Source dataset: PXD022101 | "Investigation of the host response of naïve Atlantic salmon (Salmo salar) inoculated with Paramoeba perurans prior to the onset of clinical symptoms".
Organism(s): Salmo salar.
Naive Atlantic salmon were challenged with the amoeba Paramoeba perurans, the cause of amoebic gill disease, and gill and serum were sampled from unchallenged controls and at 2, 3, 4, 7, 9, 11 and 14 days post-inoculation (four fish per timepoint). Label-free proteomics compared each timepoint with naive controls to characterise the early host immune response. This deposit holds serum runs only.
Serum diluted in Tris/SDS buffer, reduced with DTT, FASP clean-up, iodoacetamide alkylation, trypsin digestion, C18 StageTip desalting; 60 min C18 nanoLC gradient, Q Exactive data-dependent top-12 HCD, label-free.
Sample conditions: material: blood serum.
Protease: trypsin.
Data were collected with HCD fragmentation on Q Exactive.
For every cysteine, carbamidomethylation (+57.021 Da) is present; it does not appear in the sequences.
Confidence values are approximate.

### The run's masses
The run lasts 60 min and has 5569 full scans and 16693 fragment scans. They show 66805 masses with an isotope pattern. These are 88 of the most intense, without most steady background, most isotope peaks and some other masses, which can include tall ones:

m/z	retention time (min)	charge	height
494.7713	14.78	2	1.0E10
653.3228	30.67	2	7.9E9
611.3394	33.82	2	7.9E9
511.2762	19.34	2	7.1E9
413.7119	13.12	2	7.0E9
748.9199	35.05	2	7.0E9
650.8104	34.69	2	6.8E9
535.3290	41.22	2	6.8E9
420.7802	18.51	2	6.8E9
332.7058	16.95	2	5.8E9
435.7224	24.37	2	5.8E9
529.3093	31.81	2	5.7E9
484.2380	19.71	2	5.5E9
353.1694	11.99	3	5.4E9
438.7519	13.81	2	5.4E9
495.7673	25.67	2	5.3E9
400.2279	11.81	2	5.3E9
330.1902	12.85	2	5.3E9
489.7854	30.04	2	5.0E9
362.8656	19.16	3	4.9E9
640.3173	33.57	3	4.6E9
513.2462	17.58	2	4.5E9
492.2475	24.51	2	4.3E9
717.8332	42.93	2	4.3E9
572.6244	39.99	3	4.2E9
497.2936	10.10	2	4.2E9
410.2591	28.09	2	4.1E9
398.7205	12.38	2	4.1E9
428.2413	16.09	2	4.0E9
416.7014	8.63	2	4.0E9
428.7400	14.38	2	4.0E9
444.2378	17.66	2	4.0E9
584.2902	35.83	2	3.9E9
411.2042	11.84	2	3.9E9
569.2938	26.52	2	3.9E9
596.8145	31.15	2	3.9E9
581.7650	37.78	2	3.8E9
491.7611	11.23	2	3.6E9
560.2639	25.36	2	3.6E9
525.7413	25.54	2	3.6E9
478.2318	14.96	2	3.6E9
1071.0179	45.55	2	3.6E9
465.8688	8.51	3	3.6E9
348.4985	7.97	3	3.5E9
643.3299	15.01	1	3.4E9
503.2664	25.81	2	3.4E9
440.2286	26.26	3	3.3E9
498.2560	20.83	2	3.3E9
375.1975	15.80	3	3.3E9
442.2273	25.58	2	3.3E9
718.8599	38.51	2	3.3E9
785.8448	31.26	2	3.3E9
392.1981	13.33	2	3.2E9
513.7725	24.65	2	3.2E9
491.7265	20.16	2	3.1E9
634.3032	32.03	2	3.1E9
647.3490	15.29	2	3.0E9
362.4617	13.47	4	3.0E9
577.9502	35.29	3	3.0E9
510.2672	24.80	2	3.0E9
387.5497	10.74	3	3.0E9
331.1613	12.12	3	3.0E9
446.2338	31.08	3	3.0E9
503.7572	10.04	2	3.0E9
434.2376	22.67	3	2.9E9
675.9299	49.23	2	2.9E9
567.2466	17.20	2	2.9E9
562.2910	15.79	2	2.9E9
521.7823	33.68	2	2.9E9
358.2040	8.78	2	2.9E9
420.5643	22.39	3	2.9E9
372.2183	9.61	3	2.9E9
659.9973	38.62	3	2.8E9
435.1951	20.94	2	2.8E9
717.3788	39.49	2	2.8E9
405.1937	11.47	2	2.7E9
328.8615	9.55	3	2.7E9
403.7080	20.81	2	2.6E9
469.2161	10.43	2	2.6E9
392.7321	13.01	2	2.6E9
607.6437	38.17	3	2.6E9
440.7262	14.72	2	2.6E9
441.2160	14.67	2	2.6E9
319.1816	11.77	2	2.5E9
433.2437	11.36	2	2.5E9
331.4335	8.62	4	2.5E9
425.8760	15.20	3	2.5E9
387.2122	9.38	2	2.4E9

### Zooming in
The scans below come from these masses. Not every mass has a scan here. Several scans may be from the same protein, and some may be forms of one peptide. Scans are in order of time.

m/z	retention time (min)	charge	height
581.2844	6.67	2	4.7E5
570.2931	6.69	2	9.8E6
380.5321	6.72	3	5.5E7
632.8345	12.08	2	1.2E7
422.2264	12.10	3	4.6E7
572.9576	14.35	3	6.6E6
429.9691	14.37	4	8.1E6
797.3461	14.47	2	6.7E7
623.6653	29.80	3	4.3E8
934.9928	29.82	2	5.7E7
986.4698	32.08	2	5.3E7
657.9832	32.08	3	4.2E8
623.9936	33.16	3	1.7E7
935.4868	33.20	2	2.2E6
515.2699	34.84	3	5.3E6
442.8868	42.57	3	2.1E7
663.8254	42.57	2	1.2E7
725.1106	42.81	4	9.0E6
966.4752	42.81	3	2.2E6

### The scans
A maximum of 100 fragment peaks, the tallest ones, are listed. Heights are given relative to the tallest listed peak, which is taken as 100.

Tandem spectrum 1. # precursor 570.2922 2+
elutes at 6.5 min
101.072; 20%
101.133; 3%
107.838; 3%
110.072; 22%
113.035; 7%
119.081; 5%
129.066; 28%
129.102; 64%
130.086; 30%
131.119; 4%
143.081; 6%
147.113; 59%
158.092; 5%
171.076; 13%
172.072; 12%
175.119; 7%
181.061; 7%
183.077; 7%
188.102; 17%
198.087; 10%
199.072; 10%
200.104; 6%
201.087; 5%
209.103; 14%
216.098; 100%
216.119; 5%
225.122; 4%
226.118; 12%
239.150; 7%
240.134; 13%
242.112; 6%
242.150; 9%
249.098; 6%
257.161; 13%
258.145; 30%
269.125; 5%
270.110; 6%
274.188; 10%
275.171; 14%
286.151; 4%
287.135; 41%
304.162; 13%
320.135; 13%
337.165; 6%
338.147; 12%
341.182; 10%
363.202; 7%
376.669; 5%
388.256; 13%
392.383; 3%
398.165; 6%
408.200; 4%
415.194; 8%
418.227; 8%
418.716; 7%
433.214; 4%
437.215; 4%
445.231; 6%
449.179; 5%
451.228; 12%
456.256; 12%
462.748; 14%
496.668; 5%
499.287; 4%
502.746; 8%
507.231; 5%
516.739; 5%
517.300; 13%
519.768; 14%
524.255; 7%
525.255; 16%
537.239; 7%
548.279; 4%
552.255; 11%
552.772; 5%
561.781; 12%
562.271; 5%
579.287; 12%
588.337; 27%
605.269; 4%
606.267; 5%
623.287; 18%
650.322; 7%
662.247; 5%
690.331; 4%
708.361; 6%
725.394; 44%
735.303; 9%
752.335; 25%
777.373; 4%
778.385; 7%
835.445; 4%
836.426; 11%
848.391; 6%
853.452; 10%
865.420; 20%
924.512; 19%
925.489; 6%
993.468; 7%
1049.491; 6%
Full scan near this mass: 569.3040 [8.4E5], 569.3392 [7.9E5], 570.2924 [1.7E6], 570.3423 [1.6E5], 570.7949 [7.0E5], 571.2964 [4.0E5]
Rank 1: TNAQHAELQK
How sure: secure
Marked peaks: 101.07: imm Q, 110.07: imm H, 129.10: y1-H2O, 130.09: y1-NH3, 147.11: y1, 183.08: internal-AE-H2O, 188.10: a2, 198.09: b2-H2O, 199.07: b2-NH3, 200.10: internal-AQ, 201.09: internal-AE, 209.10: internal-HA, 216.10: b2, 242.15: internal-LQ, 257.16: y2-H2O, 258.15: y2-NH3, 269.13: b3-H2O, 270.11: b3-NH3, 275.17: y2, 287.14: b3, 320.14: internal-HAE-H2O, 338.15: internal-HAE, 363.20: y6++, 376.67: b7++, 388.26: y3, 398.17: b4-NH3, 408.20: internal-AQHA, 415.19: b4, 418.23: y7-H2O++, 418.72: y7-NH3++, 433.21: b8++, 451.23: internal-HAEL, 462.75: y8++, 499.29: y4-H2O, 517.30: y4, 519.77: y9++, 524.26: a5, 552.26: b5, 561.78: p-NH3++, 588.34: y5, 606.27: b6-NH3, 623.29: b6, 708.36: y6-NH3, 725.39: y6, 735.30: b7-NH3, 752.34: b7, 835.45: y7-H2O, 836.43: y7-NH3, 848.39: b8-NH3, 853.45: y7, 865.42: b8, 993.47: b9

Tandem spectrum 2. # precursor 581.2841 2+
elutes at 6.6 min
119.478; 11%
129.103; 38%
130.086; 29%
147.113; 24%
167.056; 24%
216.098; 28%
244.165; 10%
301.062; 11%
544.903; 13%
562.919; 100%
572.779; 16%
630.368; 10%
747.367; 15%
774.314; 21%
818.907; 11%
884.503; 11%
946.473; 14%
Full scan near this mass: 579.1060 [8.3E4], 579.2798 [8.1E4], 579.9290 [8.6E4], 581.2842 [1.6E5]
Rank 1: TNAQHAELQK, carrying a sodium ion in place of a proton (+21.982 Da) at an undetermined site
How sure: uncertain
Marked peaks: 129.10: y1-H2O, 130.09: y1-NH3, 147.11: y1, 216.10: b2, 774.31: b7, 946.47: y8

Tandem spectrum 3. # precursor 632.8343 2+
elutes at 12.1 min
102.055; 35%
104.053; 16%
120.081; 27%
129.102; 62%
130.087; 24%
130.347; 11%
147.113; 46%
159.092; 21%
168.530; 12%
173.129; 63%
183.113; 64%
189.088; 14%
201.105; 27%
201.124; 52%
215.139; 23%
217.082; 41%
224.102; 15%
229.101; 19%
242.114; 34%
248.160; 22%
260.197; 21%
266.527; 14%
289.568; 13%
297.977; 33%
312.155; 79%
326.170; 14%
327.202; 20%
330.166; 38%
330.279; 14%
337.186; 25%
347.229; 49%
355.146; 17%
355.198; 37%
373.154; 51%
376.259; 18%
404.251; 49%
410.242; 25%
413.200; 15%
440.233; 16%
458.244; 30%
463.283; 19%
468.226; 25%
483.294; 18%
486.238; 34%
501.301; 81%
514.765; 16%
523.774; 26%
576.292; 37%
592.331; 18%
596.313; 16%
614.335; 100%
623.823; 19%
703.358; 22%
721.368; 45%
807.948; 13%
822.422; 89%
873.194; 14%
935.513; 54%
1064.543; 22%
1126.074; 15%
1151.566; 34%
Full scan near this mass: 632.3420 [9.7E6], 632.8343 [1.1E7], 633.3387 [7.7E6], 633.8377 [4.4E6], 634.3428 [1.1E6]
Rank 1: ISELTEESKTK
How sure: secure
Marked peaks: 102.06: imm E, 129.10: y1-H2O, 130.09: y1-NH3, 147.11: y1, 173.13: a2, 183.11: b2-H2O, 189.09: internal-SE-CO, 201.12: b2, 215.14: internal-LT, 217.08: internal-SE, 248.16: y2, 312.16: b3-H2O, 330.17: b3, 376.26: y3, 463.28: y4, 523.77: y9-H2O++, 576.29: y10++, 592.33: y5, 623.82: p-H2O++, 703.36: y6-H2O, 721.37: y6, 822.42: y7, 935.51: y8, 1064.54: y9, 1151.57: y10

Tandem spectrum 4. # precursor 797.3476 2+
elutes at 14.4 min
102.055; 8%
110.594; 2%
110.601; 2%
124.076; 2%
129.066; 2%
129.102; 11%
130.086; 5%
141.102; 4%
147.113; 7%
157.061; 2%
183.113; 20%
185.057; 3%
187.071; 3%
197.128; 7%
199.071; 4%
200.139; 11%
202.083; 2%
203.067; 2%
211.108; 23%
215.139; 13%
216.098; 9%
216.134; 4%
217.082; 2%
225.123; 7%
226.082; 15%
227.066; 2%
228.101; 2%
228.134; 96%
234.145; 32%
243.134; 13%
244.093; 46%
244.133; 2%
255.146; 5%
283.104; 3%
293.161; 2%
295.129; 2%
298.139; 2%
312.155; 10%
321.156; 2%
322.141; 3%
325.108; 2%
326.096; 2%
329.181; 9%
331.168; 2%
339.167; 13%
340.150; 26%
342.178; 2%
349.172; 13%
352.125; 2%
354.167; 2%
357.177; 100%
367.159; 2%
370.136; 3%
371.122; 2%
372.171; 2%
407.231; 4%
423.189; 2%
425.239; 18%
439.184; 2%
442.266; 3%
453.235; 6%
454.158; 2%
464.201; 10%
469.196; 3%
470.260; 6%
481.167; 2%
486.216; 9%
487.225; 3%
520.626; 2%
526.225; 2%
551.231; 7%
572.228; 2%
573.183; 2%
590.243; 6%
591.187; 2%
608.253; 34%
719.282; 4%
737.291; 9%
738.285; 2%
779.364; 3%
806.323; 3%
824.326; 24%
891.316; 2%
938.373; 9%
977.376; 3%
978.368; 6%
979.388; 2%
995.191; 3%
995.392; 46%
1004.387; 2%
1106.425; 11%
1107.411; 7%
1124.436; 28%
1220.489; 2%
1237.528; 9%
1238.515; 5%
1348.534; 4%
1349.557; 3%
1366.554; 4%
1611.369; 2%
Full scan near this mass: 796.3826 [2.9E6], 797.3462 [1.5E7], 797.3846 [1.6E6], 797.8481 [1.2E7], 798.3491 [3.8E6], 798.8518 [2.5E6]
Rank 1: INELEGNSEGSDDSK
How sure: secure
Marked peaks: 102.06: imm E, 129.10: y1-H2O, 130.09: y1-NH3, 147.11: y1, 185.06: internal-SD-H2O, 187.07: internal-EG, 199.07: internal-SE-H2O, 200.14: a2, 202.08: internal-NS, 203.07: internal-SD, 211.11: b2-NH3, 215.14: internal-EL-CO, 216.10: internal-NE-CO, 216.13: y2-H2O, 217.08: internal-SE, 225.12: internal-EL-H2O, 226.08: internal-NE-H2O, 228.13: b2, 234.15: y2, 243.13: internal-EL, 244.09: internal-NE, 329.18: a3, 339.17: b3-H2O, 340.15: b3-NH3, 349.17: y3, 357.18: b3, 442.27: a4, 453.24: b4-NH3, 464.20: y4, 470.26: b4, 551.23: y5, 590.24: y6-H2O, 608.25: y6, 719.28: y7-H2O, 737.29: y7, 806.32: y8-H2O, 824.33: y8, 938.37: y9, 977.38: y10-H2O, 978.37: y10-NH3, 995.39: y10, 1106.43: y11-H2O, 1107.41: y11-NH3, 1124.44: y11, 1220.49: y12-NH3, 1237.53: y12, 1366.55: y13

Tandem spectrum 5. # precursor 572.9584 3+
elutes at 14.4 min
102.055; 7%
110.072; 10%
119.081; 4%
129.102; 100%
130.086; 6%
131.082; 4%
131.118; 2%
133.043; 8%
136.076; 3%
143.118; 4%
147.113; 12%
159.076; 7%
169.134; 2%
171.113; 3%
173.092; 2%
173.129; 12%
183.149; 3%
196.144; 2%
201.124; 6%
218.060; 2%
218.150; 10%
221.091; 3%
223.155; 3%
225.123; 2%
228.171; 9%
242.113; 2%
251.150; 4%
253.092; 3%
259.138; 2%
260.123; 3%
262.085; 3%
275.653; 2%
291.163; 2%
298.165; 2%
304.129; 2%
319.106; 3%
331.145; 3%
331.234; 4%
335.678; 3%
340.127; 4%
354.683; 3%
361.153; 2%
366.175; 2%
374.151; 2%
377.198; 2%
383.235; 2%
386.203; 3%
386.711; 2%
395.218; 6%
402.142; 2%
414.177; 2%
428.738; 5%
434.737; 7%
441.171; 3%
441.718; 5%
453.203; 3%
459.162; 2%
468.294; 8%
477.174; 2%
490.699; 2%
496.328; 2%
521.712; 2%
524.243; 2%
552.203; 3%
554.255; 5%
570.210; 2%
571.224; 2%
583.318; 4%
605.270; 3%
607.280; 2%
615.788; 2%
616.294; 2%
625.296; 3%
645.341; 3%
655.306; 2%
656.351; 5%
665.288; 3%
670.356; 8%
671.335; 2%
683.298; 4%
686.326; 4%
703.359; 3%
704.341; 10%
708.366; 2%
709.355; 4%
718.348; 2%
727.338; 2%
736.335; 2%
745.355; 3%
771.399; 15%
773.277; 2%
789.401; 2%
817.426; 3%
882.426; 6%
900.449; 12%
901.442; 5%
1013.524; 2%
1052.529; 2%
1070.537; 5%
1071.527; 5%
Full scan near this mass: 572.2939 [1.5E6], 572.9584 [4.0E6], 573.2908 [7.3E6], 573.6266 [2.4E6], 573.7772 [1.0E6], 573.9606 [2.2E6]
Rank 1: VKSATCGLETSDHIAK
How sure: secure
Marked peaks: 102.06: imm E, 110.07: imm H, 129.10: y1-H2O, 130.09: y1-NH3, 133.04: imm C(cam), 147.11: y1, 201.12: y2-NH3, 218.15: y2, 228.17: b2, 242.11: internal-SAT-H2O, 260.12: internal-SAT, 319.11: internal-TCG, 331.15: internal-CGL, 331.23: y3, 335.68: y6++, 340.13: internal-SDH, 366.18: internal-DHI, 377.20: y7-H2O++, 386.20: y7++, 441.17: internal-TSDH, 441.72: y8-H2O++, 468.29: y4, 583.32: y5, 607.28: y11-NH3++, 615.79: y11++, 616.29: b12-H2O++, 625.30: b12++, 670.36: y6, 686.33: b7-H2O, 704.34: b7, 736.34: y14-H2O++, 745.36: y14++, 771.40: y7, 817.43: b8, 882.43: y8-H2O, 900.45: y8, 1013.52: y9, 1052.53: y10-H2O, 1070.54: y10

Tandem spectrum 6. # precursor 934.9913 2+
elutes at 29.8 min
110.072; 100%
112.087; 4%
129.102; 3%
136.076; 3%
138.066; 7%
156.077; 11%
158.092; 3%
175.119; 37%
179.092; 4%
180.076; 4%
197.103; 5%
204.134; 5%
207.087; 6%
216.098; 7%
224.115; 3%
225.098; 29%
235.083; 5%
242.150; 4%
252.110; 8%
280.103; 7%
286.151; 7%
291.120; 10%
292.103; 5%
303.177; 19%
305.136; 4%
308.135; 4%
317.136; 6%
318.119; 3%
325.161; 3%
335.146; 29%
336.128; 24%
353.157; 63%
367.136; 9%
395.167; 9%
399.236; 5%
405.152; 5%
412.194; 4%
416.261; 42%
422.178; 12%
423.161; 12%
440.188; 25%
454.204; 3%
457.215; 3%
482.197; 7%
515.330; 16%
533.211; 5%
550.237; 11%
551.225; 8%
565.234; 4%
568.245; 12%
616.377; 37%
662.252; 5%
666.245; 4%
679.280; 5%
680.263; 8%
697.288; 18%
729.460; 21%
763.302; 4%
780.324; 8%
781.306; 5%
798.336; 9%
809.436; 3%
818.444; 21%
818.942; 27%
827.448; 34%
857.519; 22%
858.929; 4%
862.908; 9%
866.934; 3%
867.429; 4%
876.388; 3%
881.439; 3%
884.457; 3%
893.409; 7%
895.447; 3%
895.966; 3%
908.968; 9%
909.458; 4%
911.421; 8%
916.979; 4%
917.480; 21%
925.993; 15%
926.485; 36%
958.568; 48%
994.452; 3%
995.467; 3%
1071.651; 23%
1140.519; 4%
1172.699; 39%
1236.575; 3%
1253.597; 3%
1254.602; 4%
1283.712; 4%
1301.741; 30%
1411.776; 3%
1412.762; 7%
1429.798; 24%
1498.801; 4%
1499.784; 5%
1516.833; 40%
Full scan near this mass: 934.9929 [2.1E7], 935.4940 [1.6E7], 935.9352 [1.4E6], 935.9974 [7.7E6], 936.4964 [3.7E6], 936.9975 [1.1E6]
Rank 1: TNHSQETLTQITVLQR
How sure: secure
Marked peaks: 110.07: imm H, 112.09: imm R-NH3, 158.09: y1-NH3, 175.12: y1, 197.10: internal-HS-CO, 207.09: internal-HS-H2O, 216.10: b2, 224.12: internal-NH-CO, 225.10: internal-HS, 242.15: internal-QI, 252.11: internal-NH, 286.15: y2-NH3, 303.18: y2, 325.16: a3, 335.15: b3-H2O, 336.13: b3-NH3, 353.16: b3, 399.24: y3-NH3, 412.19: a4, 416.26: y3, 422.18: b4-H2O, 423.16: b4-NH3, 440.19: b4, 482.20: internal-HSQE, 515.33: y4, 550.24: b5-H2O, 551.23: b5-NH3, 568.25: b5, 616.38: y5, 679.28: b6-H2O, 680.26: b6-NH3, 697.29: b6, 729.46: y6, 780.32: b7-H2O, 781.31: b7-NH3, 798.34: b7, 818.44: y14-H2O++, 818.94: y14-NH3++, 827.45: y14++, 857.52: y7, 893.41: b8-H2O, 911.42: b8, 925.99: p-H2O++, 926.49: p-NH3++, 958.57: y8, 994.45: b9-H2O, 1071.65: y9, 1140.52: b10, 1172.70: y10, 1236.58: b11-NH3, 1301.74: y11, 1412.76: y12-NH3, 1429.80: y12, 1516.83: y13

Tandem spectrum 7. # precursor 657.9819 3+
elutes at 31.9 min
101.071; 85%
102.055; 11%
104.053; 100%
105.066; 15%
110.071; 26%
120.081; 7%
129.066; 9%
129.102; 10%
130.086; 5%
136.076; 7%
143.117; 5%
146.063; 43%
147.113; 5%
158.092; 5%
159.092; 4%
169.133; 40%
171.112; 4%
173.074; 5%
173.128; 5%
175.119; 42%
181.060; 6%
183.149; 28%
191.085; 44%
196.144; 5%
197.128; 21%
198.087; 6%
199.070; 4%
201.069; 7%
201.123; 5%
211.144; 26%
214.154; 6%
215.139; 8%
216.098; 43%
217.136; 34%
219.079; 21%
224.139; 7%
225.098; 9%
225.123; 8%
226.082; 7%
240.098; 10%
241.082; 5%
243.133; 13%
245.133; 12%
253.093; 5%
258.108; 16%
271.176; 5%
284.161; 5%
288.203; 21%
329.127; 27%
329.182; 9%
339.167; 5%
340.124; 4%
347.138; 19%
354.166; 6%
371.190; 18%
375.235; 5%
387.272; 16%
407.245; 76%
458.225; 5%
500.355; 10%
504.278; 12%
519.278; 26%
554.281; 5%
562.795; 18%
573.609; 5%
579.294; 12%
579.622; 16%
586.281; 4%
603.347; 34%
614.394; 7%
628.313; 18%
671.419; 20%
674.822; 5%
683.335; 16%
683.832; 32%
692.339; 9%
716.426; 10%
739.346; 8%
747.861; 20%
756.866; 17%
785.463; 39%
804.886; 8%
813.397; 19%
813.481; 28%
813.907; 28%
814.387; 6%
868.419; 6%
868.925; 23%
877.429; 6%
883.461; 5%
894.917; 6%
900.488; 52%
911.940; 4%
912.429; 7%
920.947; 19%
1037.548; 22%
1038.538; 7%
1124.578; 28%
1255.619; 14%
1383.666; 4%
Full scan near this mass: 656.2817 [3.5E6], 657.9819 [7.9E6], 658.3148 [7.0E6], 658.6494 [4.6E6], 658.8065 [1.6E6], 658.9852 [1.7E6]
Rank 1: MSQLEQMSHDNGNLVLR
How sure: secure
Marked peaks: 101.07: imm Q, 102.06: imm E, 104.05: imm M, 110.07: imm H, 158.09: y1-NH3, 175.12: y1, 191.09: a2, 198.09: internal-SQ-H2O, 201.07: b2-H2O, 215.14: internal-LE-CO, 216.10: internal-SQ, 219.08: b2, 225.10: internal-SH, 225.12: internal-LE-H2O, 240.10: internal-EQ-H2O, 243.13: internal-LE, 253.09: internal-HD, 258.11: internal-EQ, 271.18: y2-NH3, 288.20: y2, 329.13: b3-H2O, 329.18: internal-SQL, 340.12: internal-SHD, 347.14: b3, 371.19: internal-QLE, 387.27: y3, 458.23: internal-SQLE, 500.36: y4, 519.28: y9++, 554.28: y10-NH3++, 562.80: y10++, 614.39: y5, 628.31: y11++, 671.42: y6, 683.34: y12-H2O++, 683.83: y12-NH3++, 692.34: y12++, 747.86: y13-H2O++, 756.87: y13++, 785.46: y7, 804.89: y14-NH3++, 813.40: y14++, 868.93: y15-NH3++, 877.43: y15++, 883.46: y8-NH3, 900.49: y8, 911.94: y16-H2O++, 912.43: y16-NH3++, 920.95: y16++, 1037.55: y9, 1124.58: y10, 1255.62: y11, 1383.67: y12

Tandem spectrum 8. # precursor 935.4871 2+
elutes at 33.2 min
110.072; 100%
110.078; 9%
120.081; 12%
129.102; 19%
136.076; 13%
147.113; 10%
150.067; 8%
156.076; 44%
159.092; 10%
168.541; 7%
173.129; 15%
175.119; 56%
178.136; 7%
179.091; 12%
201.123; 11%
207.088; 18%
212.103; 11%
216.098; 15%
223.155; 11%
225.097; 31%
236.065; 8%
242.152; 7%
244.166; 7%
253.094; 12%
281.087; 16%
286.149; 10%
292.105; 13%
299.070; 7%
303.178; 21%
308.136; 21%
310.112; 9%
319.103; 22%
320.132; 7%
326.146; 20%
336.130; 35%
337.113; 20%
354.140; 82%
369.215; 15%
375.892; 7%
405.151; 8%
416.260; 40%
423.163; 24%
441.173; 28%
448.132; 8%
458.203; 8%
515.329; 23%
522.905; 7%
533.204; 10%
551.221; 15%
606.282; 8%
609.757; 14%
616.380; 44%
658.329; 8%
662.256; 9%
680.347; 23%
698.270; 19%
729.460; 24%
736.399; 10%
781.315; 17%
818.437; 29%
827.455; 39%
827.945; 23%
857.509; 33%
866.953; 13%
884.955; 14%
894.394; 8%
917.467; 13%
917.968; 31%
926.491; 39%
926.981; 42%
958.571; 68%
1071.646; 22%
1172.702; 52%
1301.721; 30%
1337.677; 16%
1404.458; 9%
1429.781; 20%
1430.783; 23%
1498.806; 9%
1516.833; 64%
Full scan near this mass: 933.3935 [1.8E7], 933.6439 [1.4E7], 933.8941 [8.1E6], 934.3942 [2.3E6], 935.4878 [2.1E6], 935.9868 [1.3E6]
Relative to scan 6, the neutral mass is about 0.99 Da heavier. The peaks in common include that scan's y7, y8, y9, y10, y11, y12, y13 and y14++. Moved by the same mass: that scan's b3 to 354.14, b4 to 441.17, b6 to 698.27.
Rank 1: TN(+0.98)HSQETLTQITVLQR
How sure: probable
Marked peaks: 110.07: imm H, 173.13: internal-TV-CO, 175.12: y1, 201.12: internal-TV, 207.09: internal-HS-H2O, 216.10: internal-SQ, 225.10: internal-HS, 242.15: internal-QI, 253.09: internal-N(+0.98)H, 286.15: y2-NH3, 303.18: y2, 326.15: a3, 336.13: b3-H2O, 337.11: b3-NH3, 354.14: b3, 416.26: y3, 423.16: b4-H2O, 441.17: b4, 515.33: y4, 551.22: b5-H2O, 616.38: y5, 698.27: b6, 729.46: y6, 781.32: b7-H2O, 818.44: y14-H2O++, 827.46: y14++, 857.51: y7, 884.96: y15++, 894.39: b8-H2O, 926.49: p-H2O++, 926.98: p-NH3++, 958.57: y8, 1071.65: y9, 1172.70: y10, 1301.72: y11, 1429.78: y12, 1430.78: y12 iso1, 1498.81: y13-H2O, 1516.83: y13

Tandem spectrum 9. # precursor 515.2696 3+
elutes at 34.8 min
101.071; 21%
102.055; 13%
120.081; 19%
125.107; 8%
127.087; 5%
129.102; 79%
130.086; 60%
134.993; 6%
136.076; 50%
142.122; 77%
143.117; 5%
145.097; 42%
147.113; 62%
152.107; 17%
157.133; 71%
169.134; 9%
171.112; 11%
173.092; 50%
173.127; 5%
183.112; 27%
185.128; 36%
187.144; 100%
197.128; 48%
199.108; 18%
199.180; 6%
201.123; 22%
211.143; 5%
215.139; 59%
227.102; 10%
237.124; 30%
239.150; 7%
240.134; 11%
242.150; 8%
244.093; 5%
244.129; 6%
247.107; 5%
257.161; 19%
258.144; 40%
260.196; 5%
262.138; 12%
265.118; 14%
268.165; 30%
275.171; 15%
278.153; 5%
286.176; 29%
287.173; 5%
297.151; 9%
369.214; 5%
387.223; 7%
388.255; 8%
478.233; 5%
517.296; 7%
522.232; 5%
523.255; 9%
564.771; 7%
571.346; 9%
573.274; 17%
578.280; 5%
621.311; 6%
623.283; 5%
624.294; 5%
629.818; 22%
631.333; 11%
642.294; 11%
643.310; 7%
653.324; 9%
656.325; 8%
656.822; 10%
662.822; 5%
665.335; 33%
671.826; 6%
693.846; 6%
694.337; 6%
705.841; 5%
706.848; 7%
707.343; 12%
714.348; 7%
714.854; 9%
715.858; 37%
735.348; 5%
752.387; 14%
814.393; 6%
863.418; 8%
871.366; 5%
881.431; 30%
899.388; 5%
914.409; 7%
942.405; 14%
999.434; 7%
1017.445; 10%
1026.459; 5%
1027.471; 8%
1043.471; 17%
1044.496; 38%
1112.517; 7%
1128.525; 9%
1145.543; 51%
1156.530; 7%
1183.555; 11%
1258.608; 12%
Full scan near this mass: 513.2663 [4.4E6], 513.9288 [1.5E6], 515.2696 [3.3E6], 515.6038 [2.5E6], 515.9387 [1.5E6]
Rank 1: ITALTYEVNELQK with a sodium ion in place of a proton (+21.982 Da) (unlocalised)
How sure: probable
Marked peaks: 101.07: imm Q, 102.06: imm E, 129.10: y1-H2O, 130.09: y1-NH3, 136.08: imm Y, 145.10: internal-TA-CO, 147.11: y1, 157.13: internal-AL-CO, 173.09: internal-TA, 185.13: internal-AL, 187.14: a2, 197.13: b2-H2O, 215.14: b2, 237.12: internal-TY-CO, 242.15: internal-LQ, 244.09: internal-NE, 247.11: internal-TY-H2O, 257.16: y2-H2O, 258.14: y2-NH3, 265.12: internal-TY, 268.17: b3-H2O, 275.17: y2, 286.18: b3, 387.22: internal-TALT, 388.26: y3, 517.30: y4, 573.27: y9++, 629.82: y10++, 631.33: y5, 656.33: y11-H2O++, 656.82: y11-NH3++, 665.34: y11++, 706.85: y12-H2O++, 707.34: y12-NH3++, 715.86: y12++, 814.39: b7, 863.42: y7-H2O, 881.43: y7, 1027.47: y8-NH3, 1044.50: y8, 1128.53: y9-NH3, 1145.54: y9

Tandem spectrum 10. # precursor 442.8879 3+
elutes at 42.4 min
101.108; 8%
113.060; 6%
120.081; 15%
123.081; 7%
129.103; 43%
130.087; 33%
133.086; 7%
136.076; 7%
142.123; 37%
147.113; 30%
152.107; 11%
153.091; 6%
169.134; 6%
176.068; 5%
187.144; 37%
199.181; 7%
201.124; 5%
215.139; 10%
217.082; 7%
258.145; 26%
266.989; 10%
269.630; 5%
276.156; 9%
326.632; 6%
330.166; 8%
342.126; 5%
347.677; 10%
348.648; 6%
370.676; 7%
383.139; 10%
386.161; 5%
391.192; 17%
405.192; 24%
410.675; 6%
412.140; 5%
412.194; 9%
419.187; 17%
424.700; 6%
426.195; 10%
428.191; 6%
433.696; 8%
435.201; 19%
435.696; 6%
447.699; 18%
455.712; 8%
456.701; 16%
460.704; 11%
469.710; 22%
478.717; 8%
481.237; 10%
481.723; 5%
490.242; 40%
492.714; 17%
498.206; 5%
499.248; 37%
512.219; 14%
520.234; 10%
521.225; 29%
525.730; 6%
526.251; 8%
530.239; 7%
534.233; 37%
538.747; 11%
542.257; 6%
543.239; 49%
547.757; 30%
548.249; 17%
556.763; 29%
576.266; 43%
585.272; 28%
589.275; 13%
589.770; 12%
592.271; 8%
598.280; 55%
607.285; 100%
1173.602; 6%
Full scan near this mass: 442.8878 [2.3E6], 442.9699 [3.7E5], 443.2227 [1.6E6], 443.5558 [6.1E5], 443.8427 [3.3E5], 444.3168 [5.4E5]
Rank 1: ITDLLSQLEEK, carrying a calcium ion in place of two protons (+37.947 Da) at an undetermined site
How sure: probable
Marked peaks: 101.11: imm K, 129.10: y1-H2O, 130.09: y1-NH3, 147.11: y1, 187.14: a2, 215.14: b2, 258.15: y2-H2O, 276.16: y2, 330.17: b3, 386.16: y6++, 405.19: y10+++, 433.70: y7-H2O++, 490.24: y8-H2O++, 499.25: y8++, 547.76: y9-H2O++, 548.25: y9-NH3++, 556.76: y9++, 598.28: y10-H2O++, 607.29: y10++

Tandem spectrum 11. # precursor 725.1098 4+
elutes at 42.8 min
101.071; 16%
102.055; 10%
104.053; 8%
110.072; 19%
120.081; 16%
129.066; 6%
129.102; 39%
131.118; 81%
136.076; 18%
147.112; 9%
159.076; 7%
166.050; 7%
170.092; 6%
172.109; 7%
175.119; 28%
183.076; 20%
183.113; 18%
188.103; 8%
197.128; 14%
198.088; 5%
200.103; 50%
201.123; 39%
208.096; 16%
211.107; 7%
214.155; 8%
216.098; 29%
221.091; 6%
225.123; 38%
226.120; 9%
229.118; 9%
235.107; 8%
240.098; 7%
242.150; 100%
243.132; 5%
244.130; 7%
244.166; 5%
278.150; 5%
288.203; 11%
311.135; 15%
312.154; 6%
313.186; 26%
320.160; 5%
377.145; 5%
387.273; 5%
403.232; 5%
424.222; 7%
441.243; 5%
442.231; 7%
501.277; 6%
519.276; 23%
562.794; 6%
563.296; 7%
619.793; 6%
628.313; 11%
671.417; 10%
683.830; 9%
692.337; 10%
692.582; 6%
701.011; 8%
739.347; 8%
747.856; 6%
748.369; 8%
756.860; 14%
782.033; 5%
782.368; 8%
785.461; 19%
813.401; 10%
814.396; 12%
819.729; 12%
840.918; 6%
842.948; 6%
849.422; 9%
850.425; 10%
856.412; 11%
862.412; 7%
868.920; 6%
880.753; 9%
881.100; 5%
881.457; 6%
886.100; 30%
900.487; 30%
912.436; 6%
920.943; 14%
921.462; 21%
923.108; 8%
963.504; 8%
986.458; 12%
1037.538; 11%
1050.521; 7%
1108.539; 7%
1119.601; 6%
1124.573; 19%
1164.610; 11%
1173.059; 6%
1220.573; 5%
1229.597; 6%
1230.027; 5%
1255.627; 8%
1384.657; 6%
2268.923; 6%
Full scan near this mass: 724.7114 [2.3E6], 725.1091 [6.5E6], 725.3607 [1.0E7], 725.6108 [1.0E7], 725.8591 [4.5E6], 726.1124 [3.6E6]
Compared with scan 7, the neutral mass is about 925.49 Da heavier. Recurring here: scan 7's y10, y10++, y11, y11++, y12++, y13++, y14++ and y16++.
Rank 1: LQAQLEDKMSQLEQMSHDNGNLVLR
How sure: secure
Marked peaks: 101.07: imm Q, 102.06: imm E, 104.05: imm M, 110.07: imm H, 172.11: internal-QA-CO, 175.12: y1, 188.10: internal-SQ-CO, 198.09: internal-SQ-H2O, 200.10: internal-QA, 214.16: a2, 216.10: internal-SQ, 225.12: b2-NH3, 242.15: b2, 243.13: internal-LE, 244.13: internal-DK, 288.20: y2, 313.19: b3, 387.27: y3, 424.22: b4-NH3, 441.24: b4, 442.23: y8-NH3++, 519.28: y9++, 562.79: y10++, 563.30: y10++ iso1, 619.79: y11-NH3++, 628.31: y11++, 671.42: y6, 683.83: y12-NH3++, 692.34: y12++, 747.86: y13-H2O++, 756.86: y13++, 782.03: y20+++, 782.37: y20+++ iso1, 785.46: y7, 813.40: y14++, 819.73: y21+++, 862.41: y22+++, 868.92: y15-NH3++, 886.10: y23+++, 900.49: y8, 912.44: y16-NH3++, 920.94: y16++, 986.46: y17++, 1037.54: y9, 1050.52: y18++, 1124.57: y10, 1220.57: y21-NH3++, 1255.63: y11

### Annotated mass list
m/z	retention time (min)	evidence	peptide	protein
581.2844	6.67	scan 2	TNAQHAELQK with a sodium ion in place of a proton (+21.982 Da); the site is not settled (only a guess)	Leucine-rich repeat-containing protein DDB_G0290503 isoform X1 (A0ABM3CUI0), if the peptide is right
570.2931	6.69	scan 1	TNAQHAELQK	Leucine-rich repeat-containing protein DDB_G0290503 isoform X1 (A0ABM3CUI0)
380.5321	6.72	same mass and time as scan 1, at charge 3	TNAQHAELQK	Leucine-rich repeat-containing protein DDB_G0290503 isoform X1 (A0ABM3CUI0)
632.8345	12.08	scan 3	ISELTEESKTK	Leucine-rich repeat-containing protein DDB_G0290503 isoform X1 (A0ABM3CUI0)
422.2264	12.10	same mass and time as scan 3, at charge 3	ISELTEESKTK	Leucine-rich repeat-containing protein DDB_G0290503 isoform X1 (A0ABM3CUI0)
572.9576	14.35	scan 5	VKSATCGLETSDHIAK	Leucine-rich repeat-containing protein DDB_G0290503 isoform X1 (A0ABM3CUI0)
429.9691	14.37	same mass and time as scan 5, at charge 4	VKSATCGLETSDHIAK	Leucine-rich repeat-containing protein DDB_G0290503 isoform X1 (A0ABM3CUI0)
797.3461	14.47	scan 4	INELEGNSEGSDDSK	Leucine-rich repeat-containing protein DDB_G0290503 isoform X1 (A0ABM3CUI0)
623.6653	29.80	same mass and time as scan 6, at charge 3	TNHSQETLTQITVLQR	Leucine-rich repeat-containing protein DDB_G0290503 isoform X1 (A0ABM3CUI0)
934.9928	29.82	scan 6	TNHSQETLTQITVLQR	Leucine-rich repeat-containing protein DDB_G0290503 isoform X1 (A0ABM3CUI0)
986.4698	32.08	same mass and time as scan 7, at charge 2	MSQLEQMSHDNGNLVLR	Leucine-rich repeat-containing protein DDB_G0290503 isoform X1 (A0ABM3CUI0)
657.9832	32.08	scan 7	MSQLEQMSHDNGNLVLR	Leucine-rich repeat-containing protein DDB_G0290503 isoform X1 (A0ABM3CUI0)
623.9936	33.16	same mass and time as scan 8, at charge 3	TN(+0.98)HSQETLTQITVLQR	Leucine-rich repeat-containing protein DDB_G0290503 isoform X1 (A0ABM3CUI0)
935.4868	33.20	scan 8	TN(+0.98)HSQETLTQITVLQR	Leucine-rich repeat-containing protein DDB_G0290503 isoform X1 (A0ABM3CUI0)
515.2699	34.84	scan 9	ITALTYEVNELQK with a sodium ion in place of a proton (+21.982 Da) (unlocalised)	Leucine-rich repeat-containing protein DDB_G0290503 isoform X1 (A0ABM3CUI0)
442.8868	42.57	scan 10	ITDLLSQLEEK with a calcium ion in place of two protons (+37.947 Da); the site is not settled	Leucine-rich repeat-containing protein DDB_G0290503 isoform X1 (A0ABM3CUI0)
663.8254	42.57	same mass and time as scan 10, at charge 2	ITDLLSQLEEK with a calcium ion in place of two protons (+37.947 Da); the site is not settled	Leucine-rich repeat-containing protein DDB_G0290503 isoform X1 (A0ABM3CUI0)
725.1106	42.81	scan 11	LQAQLEDKMSQLEQMSHDNGNLVLR	Leucine-rich repeat-containing protein DDB_G0290503 isoform X1 (A0ABM3CUI0)
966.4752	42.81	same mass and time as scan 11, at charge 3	LQAQLEDKMSQLEQMSHDNGNLVLR	Leucine-rich repeat-containing protein DDB_G0290503 isoform X1 (A0ABM3CUI0)

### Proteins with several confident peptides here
- Scans 1, 3, 4, 5, 6, 7, 8, 9, 10 and 11: 9 peptides of Leucine-rich repeat-containing protein DDB_G0290503 isoform X1 (LOC106569441, A0ABM3CUI0). These scans cover residues 125-178, 189-199, 236-251, 257-271, 290-300 and 356-365 of its 2322 residues. Scan 2 may belong here too.